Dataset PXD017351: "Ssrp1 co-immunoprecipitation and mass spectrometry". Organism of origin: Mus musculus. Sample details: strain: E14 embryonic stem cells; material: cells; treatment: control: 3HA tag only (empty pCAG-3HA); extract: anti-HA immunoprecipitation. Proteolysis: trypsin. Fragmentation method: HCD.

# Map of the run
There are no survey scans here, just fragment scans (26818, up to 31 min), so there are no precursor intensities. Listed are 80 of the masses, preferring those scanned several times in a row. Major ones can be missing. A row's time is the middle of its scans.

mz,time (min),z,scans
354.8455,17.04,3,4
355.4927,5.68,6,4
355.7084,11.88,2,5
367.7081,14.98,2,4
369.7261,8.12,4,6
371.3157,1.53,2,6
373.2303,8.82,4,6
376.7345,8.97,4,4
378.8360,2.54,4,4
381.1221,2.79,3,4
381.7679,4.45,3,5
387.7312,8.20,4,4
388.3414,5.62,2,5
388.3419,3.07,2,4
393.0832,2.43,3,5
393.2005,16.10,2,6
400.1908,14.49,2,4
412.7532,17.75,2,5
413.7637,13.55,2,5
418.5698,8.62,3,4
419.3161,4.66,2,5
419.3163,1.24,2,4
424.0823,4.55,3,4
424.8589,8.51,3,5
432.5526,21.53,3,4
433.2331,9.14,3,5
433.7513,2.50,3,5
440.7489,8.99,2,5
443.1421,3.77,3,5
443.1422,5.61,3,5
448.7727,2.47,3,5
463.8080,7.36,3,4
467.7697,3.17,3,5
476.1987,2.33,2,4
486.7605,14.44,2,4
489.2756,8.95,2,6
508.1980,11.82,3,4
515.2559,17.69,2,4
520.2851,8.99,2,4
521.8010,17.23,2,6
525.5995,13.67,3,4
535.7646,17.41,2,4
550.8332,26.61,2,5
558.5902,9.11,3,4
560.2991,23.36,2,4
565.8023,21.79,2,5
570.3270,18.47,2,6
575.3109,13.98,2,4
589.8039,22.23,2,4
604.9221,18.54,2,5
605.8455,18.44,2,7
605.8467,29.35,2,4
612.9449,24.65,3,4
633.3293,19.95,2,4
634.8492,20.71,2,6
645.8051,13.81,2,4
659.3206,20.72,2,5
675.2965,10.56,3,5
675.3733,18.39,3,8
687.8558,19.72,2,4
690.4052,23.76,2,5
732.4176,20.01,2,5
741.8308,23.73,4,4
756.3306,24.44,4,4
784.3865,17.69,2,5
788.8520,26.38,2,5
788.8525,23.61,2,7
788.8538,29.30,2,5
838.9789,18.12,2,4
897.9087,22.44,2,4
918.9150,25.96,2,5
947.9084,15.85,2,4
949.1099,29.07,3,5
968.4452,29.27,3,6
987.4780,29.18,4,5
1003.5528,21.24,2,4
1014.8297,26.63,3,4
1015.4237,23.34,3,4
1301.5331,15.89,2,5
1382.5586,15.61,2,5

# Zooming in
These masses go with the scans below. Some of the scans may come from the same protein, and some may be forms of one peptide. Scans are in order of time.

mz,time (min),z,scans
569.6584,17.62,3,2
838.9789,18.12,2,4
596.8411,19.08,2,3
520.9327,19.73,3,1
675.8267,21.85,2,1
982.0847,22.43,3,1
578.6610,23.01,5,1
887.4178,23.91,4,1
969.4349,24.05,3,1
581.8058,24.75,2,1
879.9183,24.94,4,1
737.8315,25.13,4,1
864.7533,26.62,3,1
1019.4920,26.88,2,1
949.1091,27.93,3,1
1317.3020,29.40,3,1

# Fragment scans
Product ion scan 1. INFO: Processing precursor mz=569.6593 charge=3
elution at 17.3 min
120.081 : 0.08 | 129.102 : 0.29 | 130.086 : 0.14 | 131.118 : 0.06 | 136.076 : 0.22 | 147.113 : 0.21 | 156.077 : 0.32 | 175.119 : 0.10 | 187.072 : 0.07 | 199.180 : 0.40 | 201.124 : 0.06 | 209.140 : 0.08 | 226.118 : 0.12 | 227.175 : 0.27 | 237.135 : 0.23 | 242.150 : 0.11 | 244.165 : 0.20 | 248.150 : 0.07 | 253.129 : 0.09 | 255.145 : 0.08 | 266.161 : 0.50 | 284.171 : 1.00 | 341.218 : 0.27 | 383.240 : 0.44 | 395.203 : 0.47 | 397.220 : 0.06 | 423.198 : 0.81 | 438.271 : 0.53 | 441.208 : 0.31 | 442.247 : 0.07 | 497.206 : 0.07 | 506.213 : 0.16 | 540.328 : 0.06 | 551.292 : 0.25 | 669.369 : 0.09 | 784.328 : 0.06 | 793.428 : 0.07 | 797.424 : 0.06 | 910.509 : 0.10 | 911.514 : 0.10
Potential peptides: {"GRPK(cm)APQVYTIPPPK": "35%"}
Protein: Ig gamma-1 chain C region secreted form (Ighg1, P01868), if the peptide is right
Assignments:
438.271  y4+
129.102  y1-H2O+
341.218  y3+
551.292  b5-NH3+
136.076  immonium Y
147.113  y1+
244.165  y2+
130.086  y1-NH3+
793.428  b7+
397.220  b7++

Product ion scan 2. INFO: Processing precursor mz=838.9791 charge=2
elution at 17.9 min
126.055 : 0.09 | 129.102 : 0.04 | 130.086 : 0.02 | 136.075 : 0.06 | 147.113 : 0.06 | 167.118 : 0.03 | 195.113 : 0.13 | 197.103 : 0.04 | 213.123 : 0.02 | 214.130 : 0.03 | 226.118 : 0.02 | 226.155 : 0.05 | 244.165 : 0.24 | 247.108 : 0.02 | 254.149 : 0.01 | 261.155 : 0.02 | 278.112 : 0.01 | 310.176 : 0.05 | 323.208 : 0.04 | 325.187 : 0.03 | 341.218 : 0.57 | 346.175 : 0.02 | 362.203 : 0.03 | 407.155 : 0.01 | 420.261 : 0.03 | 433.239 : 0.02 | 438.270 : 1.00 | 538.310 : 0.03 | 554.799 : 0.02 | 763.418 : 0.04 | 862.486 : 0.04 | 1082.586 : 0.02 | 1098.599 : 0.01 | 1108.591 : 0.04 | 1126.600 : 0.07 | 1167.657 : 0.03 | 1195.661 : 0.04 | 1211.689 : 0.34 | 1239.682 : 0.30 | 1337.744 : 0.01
Potential peptides: {"GRPK(fo)APQVYTIPPPK": "90%"}
Protein: Ig gamma-1 chain C region secreted form (Ighg1, P01868)
Assignments:
438.270  y4+
341.218  y3+
1211.689  a11+
1239.682  b11+
244.165  y2+
195.113  int PP
1126.600  b10+
136.075  immonium Y
147.113  y1+
226.155  y2-H2O+
197.103  b2-NH3+
129.102  y1-H2O+
1108.591  b10-H2O+
862.486  b8+
323.208  y3-H2O+
763.418  b7+
167.118  int PP-CO
420.261  y4-H2O+
538.310  b5+
325.187  int PK(fo)A
214.130  b2+
226.118  int PQ
130.086  y1-NH3+
554.799  b10-H2O++
1098.599  a10+
254.149  int PK(fo)

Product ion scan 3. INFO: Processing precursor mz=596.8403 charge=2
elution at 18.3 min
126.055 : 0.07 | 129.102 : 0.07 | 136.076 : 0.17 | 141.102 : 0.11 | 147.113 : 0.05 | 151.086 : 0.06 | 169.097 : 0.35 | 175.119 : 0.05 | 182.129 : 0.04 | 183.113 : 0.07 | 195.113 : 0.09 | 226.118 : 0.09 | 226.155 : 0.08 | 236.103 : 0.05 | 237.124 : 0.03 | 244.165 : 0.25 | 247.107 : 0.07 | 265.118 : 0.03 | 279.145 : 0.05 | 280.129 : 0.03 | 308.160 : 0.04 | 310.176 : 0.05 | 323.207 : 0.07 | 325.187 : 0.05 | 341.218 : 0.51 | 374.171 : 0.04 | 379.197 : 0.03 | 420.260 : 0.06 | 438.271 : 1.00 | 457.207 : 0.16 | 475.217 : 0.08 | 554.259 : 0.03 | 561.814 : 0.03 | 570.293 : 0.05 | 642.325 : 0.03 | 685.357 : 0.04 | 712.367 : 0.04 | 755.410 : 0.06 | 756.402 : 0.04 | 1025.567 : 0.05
Relative to scan 2, the neutral mass is about 484.28 Da lighter. Recurring here: scan 2's y1+, y2+, y3+ and y4+. Moved by the same mass: scan 2's b10+ to 642.325 (b6+ here), b11+ to 755.410 (b7+ here).
Potential peptides: {"APQVYT(-h2o)IPPPK": "85%"}
Protein: Ig gamma-1 chain C region secreted form (Ighg1, P01868)
Assignments:
438.271  y4+
341.218  y3+
169.097  b2+
244.165  y2+
136.076  immonium Y
141.102  a2+
195.113  int PP
226.118  int PQ
226.155  y2-H2O+
129.102  y1-H2O+
323.207  y3-H2O+
247.107  int YT(-h2o)
755.410  b7+
420.260  y4-H2O+
151.086  b2-H2O+
279.145  b3-H2O+
147.113  y1+
325.187  int PQV
280.129  b3-NH3+
642.325  b6+
379.197  b4-NH3+

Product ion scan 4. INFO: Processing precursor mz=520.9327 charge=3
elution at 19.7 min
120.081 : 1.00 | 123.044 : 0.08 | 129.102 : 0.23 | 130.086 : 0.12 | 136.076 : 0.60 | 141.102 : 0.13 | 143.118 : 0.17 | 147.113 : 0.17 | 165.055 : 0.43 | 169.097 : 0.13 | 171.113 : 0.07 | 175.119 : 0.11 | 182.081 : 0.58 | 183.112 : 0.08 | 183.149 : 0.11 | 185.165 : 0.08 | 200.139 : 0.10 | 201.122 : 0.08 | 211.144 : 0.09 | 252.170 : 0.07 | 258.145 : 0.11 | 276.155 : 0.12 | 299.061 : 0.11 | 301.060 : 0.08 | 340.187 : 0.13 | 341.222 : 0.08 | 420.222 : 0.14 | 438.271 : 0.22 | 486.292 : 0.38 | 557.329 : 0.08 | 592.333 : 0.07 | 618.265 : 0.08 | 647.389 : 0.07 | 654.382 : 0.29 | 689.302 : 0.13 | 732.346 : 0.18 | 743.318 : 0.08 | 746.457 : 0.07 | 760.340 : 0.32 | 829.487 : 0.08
Potential peptides: {"C[+58.0055]RVNSAAFPAPIEK": "90%"}
Protein: Ig gamma-1 chain C region secreted form (Ighg1, P01868)
Assignments:
120.081  immonium F
486.292  y4+
760.340  b7+
654.382  y6+
129.102  y1-H2O+
732.346  a7+
147.113  y1+
340.187  int PIE
689.302  b6+
276.155  y2+
130.086  y1-NH3+
258.145  y2-H2O+
618.265  b5+
743.318  b7-NH3+
557.329  y5+

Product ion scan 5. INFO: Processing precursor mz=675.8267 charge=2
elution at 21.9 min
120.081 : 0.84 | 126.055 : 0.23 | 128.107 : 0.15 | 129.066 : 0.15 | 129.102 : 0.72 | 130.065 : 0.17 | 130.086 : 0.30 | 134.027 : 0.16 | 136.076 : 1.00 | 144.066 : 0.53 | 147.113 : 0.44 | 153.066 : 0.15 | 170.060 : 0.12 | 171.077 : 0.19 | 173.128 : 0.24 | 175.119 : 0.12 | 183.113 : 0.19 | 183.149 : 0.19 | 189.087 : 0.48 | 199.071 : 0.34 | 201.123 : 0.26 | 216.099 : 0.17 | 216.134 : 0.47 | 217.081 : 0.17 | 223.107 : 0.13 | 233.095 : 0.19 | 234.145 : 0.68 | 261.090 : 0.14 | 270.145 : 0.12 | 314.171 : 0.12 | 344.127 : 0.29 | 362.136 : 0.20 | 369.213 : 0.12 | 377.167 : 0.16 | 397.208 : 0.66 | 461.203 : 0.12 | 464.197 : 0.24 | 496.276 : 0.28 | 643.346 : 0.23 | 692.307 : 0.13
Potential peptides: {"VTC[+58.0055]VVVDISKDD": "85%"}
Protein: Ig gamma-1 chain C region secreted form (Ighg1, P01868)
Assignments:
344.127  b3-H2O+
201.123  b2+
173.128  a2+
464.197  y4+
362.136  b3+
183.113  b2-H2O+
377.167  y3+
692.307  y6+
461.203  b4+

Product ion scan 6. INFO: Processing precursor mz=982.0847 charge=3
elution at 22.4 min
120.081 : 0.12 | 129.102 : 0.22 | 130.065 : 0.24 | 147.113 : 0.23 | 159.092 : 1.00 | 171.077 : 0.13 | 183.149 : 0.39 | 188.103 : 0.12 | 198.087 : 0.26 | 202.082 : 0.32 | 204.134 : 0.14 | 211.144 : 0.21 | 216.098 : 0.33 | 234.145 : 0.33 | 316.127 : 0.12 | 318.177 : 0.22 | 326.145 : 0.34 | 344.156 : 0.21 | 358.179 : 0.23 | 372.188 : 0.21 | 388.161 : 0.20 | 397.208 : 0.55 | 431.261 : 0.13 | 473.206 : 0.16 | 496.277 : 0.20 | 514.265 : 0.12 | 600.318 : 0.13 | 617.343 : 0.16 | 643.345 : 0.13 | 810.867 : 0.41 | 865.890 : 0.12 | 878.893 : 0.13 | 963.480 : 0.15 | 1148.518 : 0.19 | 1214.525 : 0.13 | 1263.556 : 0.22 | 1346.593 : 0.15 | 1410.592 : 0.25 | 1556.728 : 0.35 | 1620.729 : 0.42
Potential peptides: {"SNWEAGNTFTC(cm)SVLHEGLHNHHTEK with a calcium ion in place of two protons (+37.947 Da) (unlocalised)": "40%"}
Protein: Ig gamma-1 chain C region secreted form (Ighg1, P01868), if the peptide is right
Assignments:
159.092  immonium W
202.082  b2+
147.113  y1+
129.102  y1-H2O+
344.156  int AGNT
388.161  b3+
1214.525  y21++
120.081  immonium F
514.265  y4+

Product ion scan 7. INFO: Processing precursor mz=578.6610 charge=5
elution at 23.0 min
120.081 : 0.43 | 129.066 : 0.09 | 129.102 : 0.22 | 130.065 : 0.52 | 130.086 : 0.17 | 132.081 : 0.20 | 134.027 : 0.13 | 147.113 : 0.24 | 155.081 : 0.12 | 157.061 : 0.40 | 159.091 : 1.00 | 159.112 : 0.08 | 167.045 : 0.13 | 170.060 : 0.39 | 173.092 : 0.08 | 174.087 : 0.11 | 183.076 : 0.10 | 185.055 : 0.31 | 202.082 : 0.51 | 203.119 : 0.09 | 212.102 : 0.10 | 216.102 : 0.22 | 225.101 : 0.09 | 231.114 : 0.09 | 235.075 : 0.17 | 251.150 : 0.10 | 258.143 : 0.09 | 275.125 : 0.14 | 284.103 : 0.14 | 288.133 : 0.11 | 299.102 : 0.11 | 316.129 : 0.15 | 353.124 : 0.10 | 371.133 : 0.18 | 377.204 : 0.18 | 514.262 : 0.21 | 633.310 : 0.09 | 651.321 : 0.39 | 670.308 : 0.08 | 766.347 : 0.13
Potential peptides: {"SN[-17.0265]WEAGNTFTC[+58.0055]SVLHEGLHNHHTEK": "10%", "SNWEAGN[-17.0265]TFTC[+58.0055]SVLHEGLHNHHTEK": "10%", "SNWEAGNTFTC[+58.0055]SVLHEGLHN[-17.0265]HHTEK": "10%"}
The peaks do not settle the modification site.
Protein: Ig gamma-1 chain C region secreted form (Ighg1, P01868), if the peptide is right
Assignments, taking the likeliest candidate:
159.091  immonium W
120.081  immonium F
157.061  a2+
651.321  y5+
185.055  b2+
147.113  y1+
129.102  y1-H2O+
514.262  y4+
371.133  b3+
377.204  y3+
130.086  y1-NH3+
316.129  int WE
275.125  int HH
284.103  int N[-17.0265]W
167.045  b2-H2O+
288.133  int WE-CO
251.150  int LH
353.124  b3-H2O+
633.310  y5-H2O+
258.143  y2-H2O+
129.066  int AG

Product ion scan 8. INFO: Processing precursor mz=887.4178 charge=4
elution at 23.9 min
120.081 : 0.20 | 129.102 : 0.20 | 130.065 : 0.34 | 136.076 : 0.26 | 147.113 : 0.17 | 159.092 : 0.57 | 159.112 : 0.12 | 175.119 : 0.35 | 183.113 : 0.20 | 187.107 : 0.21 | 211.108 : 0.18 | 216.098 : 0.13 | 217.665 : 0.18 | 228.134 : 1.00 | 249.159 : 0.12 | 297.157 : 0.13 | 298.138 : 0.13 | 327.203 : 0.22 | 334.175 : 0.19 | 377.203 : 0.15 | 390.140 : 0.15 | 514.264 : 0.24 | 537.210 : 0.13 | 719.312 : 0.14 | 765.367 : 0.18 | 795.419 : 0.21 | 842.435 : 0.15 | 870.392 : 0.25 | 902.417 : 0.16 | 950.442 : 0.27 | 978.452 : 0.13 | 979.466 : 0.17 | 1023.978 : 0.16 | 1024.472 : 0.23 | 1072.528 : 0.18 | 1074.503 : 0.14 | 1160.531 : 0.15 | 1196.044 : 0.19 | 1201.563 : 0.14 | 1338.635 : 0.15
Potential peptides: {"LNVQK[+58.0055]SNWEAGNTFTC[+58.0055]SVLHEGLHNHHTEK": "35%"}
Protein: Ig gamma-1 chain C region secreted form (Ighg1, P01868), if the peptide is right
Assignments:
228.134  b2+
159.092  immonium W
950.442  y16++
514.264  y4+
1024.472  y17++ isotope
327.203  b3+
187.107  int SV
120.081  immonium F
129.102  y1-H2O+
1072.528  y9+
765.367  y6+
211.108  b2-NH3+
147.113  y1+
902.417  y7+
1023.978  y17++
377.203  y3+
1338.635  y11+
842.435  b7+
1201.563  y10+
1074.503  y18++
216.098  int NT
159.112  int SV-CO

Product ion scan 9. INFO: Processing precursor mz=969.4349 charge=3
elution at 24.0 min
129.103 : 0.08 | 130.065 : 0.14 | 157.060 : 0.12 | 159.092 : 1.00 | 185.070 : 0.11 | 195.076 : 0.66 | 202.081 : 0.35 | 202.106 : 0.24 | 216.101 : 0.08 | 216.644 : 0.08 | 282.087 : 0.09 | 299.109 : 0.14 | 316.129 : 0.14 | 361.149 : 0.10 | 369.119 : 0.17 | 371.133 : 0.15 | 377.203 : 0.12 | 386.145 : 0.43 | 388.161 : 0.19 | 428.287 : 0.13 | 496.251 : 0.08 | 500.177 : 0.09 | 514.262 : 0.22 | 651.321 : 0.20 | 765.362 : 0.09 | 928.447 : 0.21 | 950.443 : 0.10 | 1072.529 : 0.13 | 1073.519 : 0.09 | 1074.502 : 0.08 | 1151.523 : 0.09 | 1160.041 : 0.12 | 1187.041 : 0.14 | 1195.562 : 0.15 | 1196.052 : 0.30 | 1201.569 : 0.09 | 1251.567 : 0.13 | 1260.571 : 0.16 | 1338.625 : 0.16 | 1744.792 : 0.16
Potential peptides: {"SNWEAGNTFTC[+58.0055]SVLHEGLHNHHTEK": "90%"}
Protein: Ig gamma-1 chain C region secreted form (Ighg1, P01868)
Assignments:
159.092  immonium W
202.081  b2+
514.262  y4+
651.321  y5+
388.161  b3+
1338.625  y11+
371.133  b3-NH3+
316.129  int WE
1187.041  y21-NH3++
1251.567  y22-NH3++
1072.529  y9+
1160.041  y20++
377.203  y3+
950.443  y16++
1201.569  y10+
765.362  y6+
1151.523  y20-NH3++
500.177  b4-NH3+
1074.502  y18++
129.103  y1-H2O+
496.251  y4-H2O+

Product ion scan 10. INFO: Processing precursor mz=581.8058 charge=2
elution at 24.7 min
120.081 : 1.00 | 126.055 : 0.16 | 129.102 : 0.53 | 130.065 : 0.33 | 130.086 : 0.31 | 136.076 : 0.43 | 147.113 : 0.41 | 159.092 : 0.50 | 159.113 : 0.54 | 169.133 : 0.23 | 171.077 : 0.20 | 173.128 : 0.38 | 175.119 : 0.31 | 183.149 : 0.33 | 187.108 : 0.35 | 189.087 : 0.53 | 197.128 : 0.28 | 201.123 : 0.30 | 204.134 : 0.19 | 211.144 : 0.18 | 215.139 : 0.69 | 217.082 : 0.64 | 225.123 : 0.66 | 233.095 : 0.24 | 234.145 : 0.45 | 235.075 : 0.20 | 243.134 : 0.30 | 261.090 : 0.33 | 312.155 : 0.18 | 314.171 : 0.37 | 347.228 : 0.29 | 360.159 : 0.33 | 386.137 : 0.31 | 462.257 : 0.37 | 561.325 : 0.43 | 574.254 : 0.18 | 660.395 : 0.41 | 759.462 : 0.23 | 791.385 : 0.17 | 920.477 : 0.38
Potential peptides: {"[+42.0106]-VTC[+58.0055]VVVDISK": "35%"}
Protein: Ig gamma-1 chain C region secreted form (Ighg1, P01868), if the peptide is right
Assignments:
215.139  a2+
225.123  b2-H2O+
129.102  y1-H2O+
234.145  y2+
561.325  y5+
147.113  y1+
660.395  y6+
920.477  y8+
314.171  int VVD
462.257  y4+
360.159  int C[+58.0055]VV
386.137  b3-H2O+
130.086  y1-NH3+
243.134  b2+
347.228  y3+
759.462  y7+

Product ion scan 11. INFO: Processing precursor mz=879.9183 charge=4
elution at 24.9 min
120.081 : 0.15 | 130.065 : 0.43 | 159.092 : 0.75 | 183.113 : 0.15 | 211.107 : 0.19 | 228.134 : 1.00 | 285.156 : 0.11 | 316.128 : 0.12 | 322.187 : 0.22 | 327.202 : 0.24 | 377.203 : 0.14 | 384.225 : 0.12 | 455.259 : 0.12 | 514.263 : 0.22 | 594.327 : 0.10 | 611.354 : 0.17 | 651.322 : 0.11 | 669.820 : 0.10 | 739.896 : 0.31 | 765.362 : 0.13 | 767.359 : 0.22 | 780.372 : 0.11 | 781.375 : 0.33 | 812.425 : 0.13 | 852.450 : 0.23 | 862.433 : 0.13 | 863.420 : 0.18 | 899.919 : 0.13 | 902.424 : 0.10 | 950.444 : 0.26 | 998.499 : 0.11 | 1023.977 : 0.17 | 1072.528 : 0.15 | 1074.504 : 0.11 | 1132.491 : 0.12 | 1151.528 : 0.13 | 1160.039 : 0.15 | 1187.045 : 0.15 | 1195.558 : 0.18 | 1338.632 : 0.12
Potential peptides: {"LNVQK[+27.9949]SNWEAGNTFTC[+58.0055]SVLHEGLHNHHTEK": "40%"}
Protein: Ig gamma-1 chain C region secreted form (Ighg1, P01868), if the peptide is right
Assignments:
228.134  b2+
159.092  immonium W
950.444  y16++
327.202  b3+
514.263  y4+
211.107  b2-NH3+
1195.558  y21++
611.354  b5+
1023.977  y17++
1160.039  y20++
120.081  immonium F
1072.528  y9+
1187.045  y21-NH3++
377.203  y3+
1151.528  y20-NH3++
812.425  b7+
899.919  y15++
765.362  y6+
455.259  b4+
316.128  int WE
1338.632  y11+
384.225  int VQK[+27.9949]
1074.504  y18++
285.156  int QK[+27.9949]
651.322  y5+
998.499  b8+
594.327  b5-NH3+
902.424  y7+
669.820  y11++

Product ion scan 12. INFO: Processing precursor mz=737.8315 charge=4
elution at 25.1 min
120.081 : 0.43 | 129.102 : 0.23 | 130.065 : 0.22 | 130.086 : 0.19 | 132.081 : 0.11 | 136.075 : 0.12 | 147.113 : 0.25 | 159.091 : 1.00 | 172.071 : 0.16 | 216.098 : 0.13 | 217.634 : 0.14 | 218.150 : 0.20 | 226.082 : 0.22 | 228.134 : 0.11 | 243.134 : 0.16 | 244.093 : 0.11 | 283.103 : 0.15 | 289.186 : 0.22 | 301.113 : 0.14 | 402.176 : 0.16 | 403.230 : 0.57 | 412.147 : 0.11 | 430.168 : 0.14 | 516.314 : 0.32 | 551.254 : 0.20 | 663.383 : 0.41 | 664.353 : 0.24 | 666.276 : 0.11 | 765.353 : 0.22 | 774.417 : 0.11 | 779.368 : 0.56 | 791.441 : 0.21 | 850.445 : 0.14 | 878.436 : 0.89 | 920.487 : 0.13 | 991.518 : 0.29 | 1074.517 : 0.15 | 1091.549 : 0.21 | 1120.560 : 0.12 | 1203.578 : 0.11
Potential peptides: {"[+42.0106]-SNWEAGNTFTC[+58.0055]SVLHEGLHNHHTEK": "40%"}
Protein: Ig gamma-1 chain C region secreted form (Ighg1, P01868), if the peptide is right
Assignments:
159.091  immonium W
120.081  immonium F
147.113  y1+
129.102  y1-H2O+
765.353  y6+
226.082  b2-H2O+
130.086  y1-NH3+
402.176  a3+
1074.517  y18++
430.168  b3+
216.098  a2+
244.093  b2+

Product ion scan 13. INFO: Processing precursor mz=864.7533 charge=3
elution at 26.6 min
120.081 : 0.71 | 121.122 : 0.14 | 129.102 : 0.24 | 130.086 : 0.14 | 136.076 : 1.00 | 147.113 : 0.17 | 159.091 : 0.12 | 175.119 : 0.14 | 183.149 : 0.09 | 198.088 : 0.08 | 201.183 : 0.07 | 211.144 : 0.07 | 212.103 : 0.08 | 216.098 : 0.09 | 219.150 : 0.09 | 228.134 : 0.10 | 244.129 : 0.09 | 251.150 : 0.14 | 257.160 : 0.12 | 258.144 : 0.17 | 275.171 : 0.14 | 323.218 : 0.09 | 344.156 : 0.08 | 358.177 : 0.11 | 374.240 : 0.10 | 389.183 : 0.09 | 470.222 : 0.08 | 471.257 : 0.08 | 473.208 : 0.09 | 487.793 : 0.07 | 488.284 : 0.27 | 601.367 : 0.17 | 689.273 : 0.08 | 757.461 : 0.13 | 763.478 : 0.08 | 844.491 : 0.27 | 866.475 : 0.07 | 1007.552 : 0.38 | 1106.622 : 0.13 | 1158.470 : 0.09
Potential peptides: {"NTQPIM(ox)DTDGSYFVYSK(fo)LNVQK": "85%", "NTQP(ox)IMDTDGSYFVYSK(fo)LNVQK": "5%"}
The peaks do not settle the modification site.
Protein: Ig gamma-1 chain C region secreted form (Ighg1, P01868) (or a close relative)
Assignments, taking the likeliest candidate:
136.076  immonium Y
120.081  immonium F
1007.552  y8+
844.491  y7+
488.284  y4+
129.102  y1-H2O+
258.144  y2-NH3+
147.113  y1+
601.367  y5+
275.171  y2+
130.086  y1-NH3+
757.461  y6+
1106.622  y9+
257.160  y2-H2O+
358.177  int PIM(ox)
228.134  int LN
374.240  y3+
183.149  int PI-CO
244.129  int SK(fo)
216.098  b2+
1158.470  b11-H2O+
473.208  int PIM(ox)D
344.156  b3+
471.257  y4-NH3+
198.088  b2-H2O+
211.144  int PI

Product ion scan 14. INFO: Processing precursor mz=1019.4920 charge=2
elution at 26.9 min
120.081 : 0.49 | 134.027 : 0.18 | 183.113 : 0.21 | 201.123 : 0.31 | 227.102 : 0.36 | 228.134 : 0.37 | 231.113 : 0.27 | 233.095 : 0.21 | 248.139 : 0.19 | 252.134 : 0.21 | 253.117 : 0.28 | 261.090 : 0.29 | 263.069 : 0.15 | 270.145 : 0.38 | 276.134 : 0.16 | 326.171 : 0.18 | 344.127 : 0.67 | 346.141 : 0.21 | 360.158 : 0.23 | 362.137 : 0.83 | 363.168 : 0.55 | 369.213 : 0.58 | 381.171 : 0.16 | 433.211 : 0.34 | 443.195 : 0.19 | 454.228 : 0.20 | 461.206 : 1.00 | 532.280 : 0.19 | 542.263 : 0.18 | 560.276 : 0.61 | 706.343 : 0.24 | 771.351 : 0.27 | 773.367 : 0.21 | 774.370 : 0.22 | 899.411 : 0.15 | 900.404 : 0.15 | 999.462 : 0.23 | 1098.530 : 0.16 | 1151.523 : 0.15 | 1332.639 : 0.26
Relative to scan 5, this peptide measures about 687.33 Da heavier. Shared peaks include scan 5's b2+, b3+ and b4+. Shifted by that mass: scan 5's y4+ to 1151.523 (y10+ here).
Potential peptides: {"VTC[+58.0055]VVVDISKDDPEVQFS": "90%"}
Protein: Ig gamma-1 chain C region secreted form (Ighg1, P01868)
Assignments:
461.206  b4+
362.137  b3+
344.127  b3-H2O+
560.276  b5+
363.168  y3-H2O+
120.081  immonium F
228.134  int VQ
227.102  int PE
433.211  a4+
201.123  b2+
261.090  int C[+58.0055]V
253.117  y2+
771.351  b14-NH3++
1332.639  b12+
706.343  y6+
360.158  int C[+58.0055]VV
774.370  b7+
183.113  b2-H2O+
233.095  int C[+58.0055]V-CO
454.228  int PEVQ
532.280  a5+
248.139  int QF-CO
443.195  b4-H2O+
326.171  int PEV
542.263  b5-H2O+
276.134  int QF
263.069  int TC[+58.0055]
1151.523  y10+

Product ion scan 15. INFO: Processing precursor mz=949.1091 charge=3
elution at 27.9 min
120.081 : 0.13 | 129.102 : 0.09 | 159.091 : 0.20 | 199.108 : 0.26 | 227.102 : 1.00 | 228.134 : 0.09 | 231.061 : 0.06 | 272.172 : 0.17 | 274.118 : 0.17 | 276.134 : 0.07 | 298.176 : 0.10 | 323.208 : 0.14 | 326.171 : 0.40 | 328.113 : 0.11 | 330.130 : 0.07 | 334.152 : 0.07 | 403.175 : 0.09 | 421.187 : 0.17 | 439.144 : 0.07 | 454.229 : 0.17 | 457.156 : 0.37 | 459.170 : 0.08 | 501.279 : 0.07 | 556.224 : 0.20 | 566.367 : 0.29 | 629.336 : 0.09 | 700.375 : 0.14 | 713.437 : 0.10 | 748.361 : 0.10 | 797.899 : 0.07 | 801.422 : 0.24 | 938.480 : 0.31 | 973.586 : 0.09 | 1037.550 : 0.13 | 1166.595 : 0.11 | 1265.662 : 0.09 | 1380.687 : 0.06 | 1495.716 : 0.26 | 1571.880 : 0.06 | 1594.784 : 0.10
Potential peptides: {"DDPEVQFSWFVDDVEVHTAQTQPR": "99%"}
Protein: Ig gamma-1 chain C region secreted form (Ighg1, P01868)
Assignments:
227.102  int PE
326.171  int PEV
457.156  b4+
938.480  y8+
199.108  int PE-CO
1495.716  y13+
801.422  y7+
159.091  immonium W
556.224  b5+
454.229  int PEVQ
272.172  y2+
274.118  int SW
421.187  int FSW
700.375  y6+
120.081  immonium F
1037.550  y9+
1166.595  y10+
328.113  b3+
748.361  y13++
1594.784  y14+
228.134  int VQ
403.175  int FSW-H2O
629.336  y5+
1265.662  y11+
459.170  int DDVE
797.899  y14++
501.279  y4+
276.134  int QF
439.144  b4-H2O+
330.130  int VDD
1380.687  y12+
231.061  b2+

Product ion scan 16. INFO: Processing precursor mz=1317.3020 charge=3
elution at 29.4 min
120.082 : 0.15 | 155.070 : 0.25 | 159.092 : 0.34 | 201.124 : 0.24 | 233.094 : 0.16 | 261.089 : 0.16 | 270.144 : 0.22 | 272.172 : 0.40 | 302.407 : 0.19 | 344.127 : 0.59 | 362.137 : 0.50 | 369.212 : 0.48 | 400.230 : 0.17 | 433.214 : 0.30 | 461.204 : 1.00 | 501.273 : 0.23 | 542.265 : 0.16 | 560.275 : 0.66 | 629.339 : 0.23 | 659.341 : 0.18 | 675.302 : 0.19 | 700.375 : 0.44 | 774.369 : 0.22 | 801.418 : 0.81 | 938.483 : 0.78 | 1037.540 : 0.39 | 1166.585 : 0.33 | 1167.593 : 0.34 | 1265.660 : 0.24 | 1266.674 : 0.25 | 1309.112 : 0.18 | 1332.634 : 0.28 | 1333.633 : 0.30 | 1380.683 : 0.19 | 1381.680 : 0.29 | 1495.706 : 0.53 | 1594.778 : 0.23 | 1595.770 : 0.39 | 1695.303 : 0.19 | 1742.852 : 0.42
Potential peptides: {"VTC[+58.0055]VVVDISKDDPEVQFSWFVDDVEVHTAQTQPR picked at isotope +3": "85%"}
Protein: Ig gamma-1 chain C region secreted form (Ighg1, P01868)
Assignments:
461.204  b4+
801.418  y7+
938.483  y8+
560.275  b5+
344.127  b3-H2O+
1495.706  y13+
362.137  b3+
700.375  y6+
272.172  y2+
1595.770  y14+ isotope
1037.540  y9+
1167.593  y10+ isotope
159.092  immonium W
1166.585  y10+
1333.633  b12+ isotope
433.214  a4+
1381.680  y12+ isotope
1332.634  b12+
1265.660  y11+
201.124  b2+
1594.778  y14+
629.339  y5+
501.273  y4+
774.369  b7+
1380.683  y12+
659.341  b6+
400.230  y3+
233.094  int C[+58.0055]V-CO
542.265  b5-H2O+
261.089  int C[+58.0055]V
120.082  immonium F

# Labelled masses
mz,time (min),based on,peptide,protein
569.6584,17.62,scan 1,GRPK(cm)APQVYTIPPPK (only a guess),"Ighg1, if the peptide is right"
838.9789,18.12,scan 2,GRPK(fo)APQVYTIPPPK,Ighg1
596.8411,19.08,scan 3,APQVYT(-h2o)IPPPK,Ighg1
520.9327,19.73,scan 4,C[+58.0055]RVNSAAFPAPIEK,Ighg1
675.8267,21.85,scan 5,VTC[+58.0055]VVVDISKDD,Ighg1
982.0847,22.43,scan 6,"SNWEAGNTFTC(cm)SVLHEGLHNHHTEK plus a calcium ion in place of two protons (+37.947 Da), site not determined (only a guess)","Ighg1, if the peptide is right"
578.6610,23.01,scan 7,SN[-17.0265]WEAGNTFTC[+58.0055]SVLHEGLHNHHTEK (only a guess),"Ighg1, if the peptide is right"
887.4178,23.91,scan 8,LNVQK[+58.0055]SNWEAGNTFTC[+58.0055]SVLHEGLHNHHTEK (only a guess),"Ighg1, if the peptide is right"
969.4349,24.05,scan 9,SNWEAGNTFTC[+58.0055]SVLHEGLHNHHTEK,Ighg1
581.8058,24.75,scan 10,[+42.0106]-VTC[+58.0055]VVVDISK (only a guess),"Ighg1, if the peptide is right"
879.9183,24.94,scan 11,LNVQK[+27.9949]SNWEAGNTFTC[+58.0055]SVLHEGLHNHHTEK (only a guess),"Ighg1, if the peptide is right"
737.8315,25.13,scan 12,[+42.0106]-SNWEAGNTFTC[+58.0055]SVLHEGLHNHHTEK (only a guess),"Ighg1, if the peptide is right"
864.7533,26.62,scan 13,NTQPIM(ox)DTDGSYFVYSK(fo)LNVQK (site uncertain),Ighg1 (or a close relative)
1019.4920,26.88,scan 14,VTC[+58.0055]VVVDISKDDPEVQFS,Ighg1
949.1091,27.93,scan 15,DDPEVQFSWFVDDVEVHTAQTQPR,Ighg1
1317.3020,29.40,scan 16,VTC[+58.0055]VVVDISKDDPEVQFSWFVDDVEVHTAQTQPR picked at isotope +3,Ighg1

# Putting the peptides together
- Scans 2, 3, 4, 5, 9, 13, 14, 15 and 16: 9 peptides of Ig gamma-1 chain C region secreted form (Ighg1, P01868). These scans cover residues 136-169, 198-211, 218-232 and 270-316 of its 324 residues. 1 of the peptides could also come from a close relative. Scans 1, 6, 7, 8, 10, 11 and 12 may belong here too.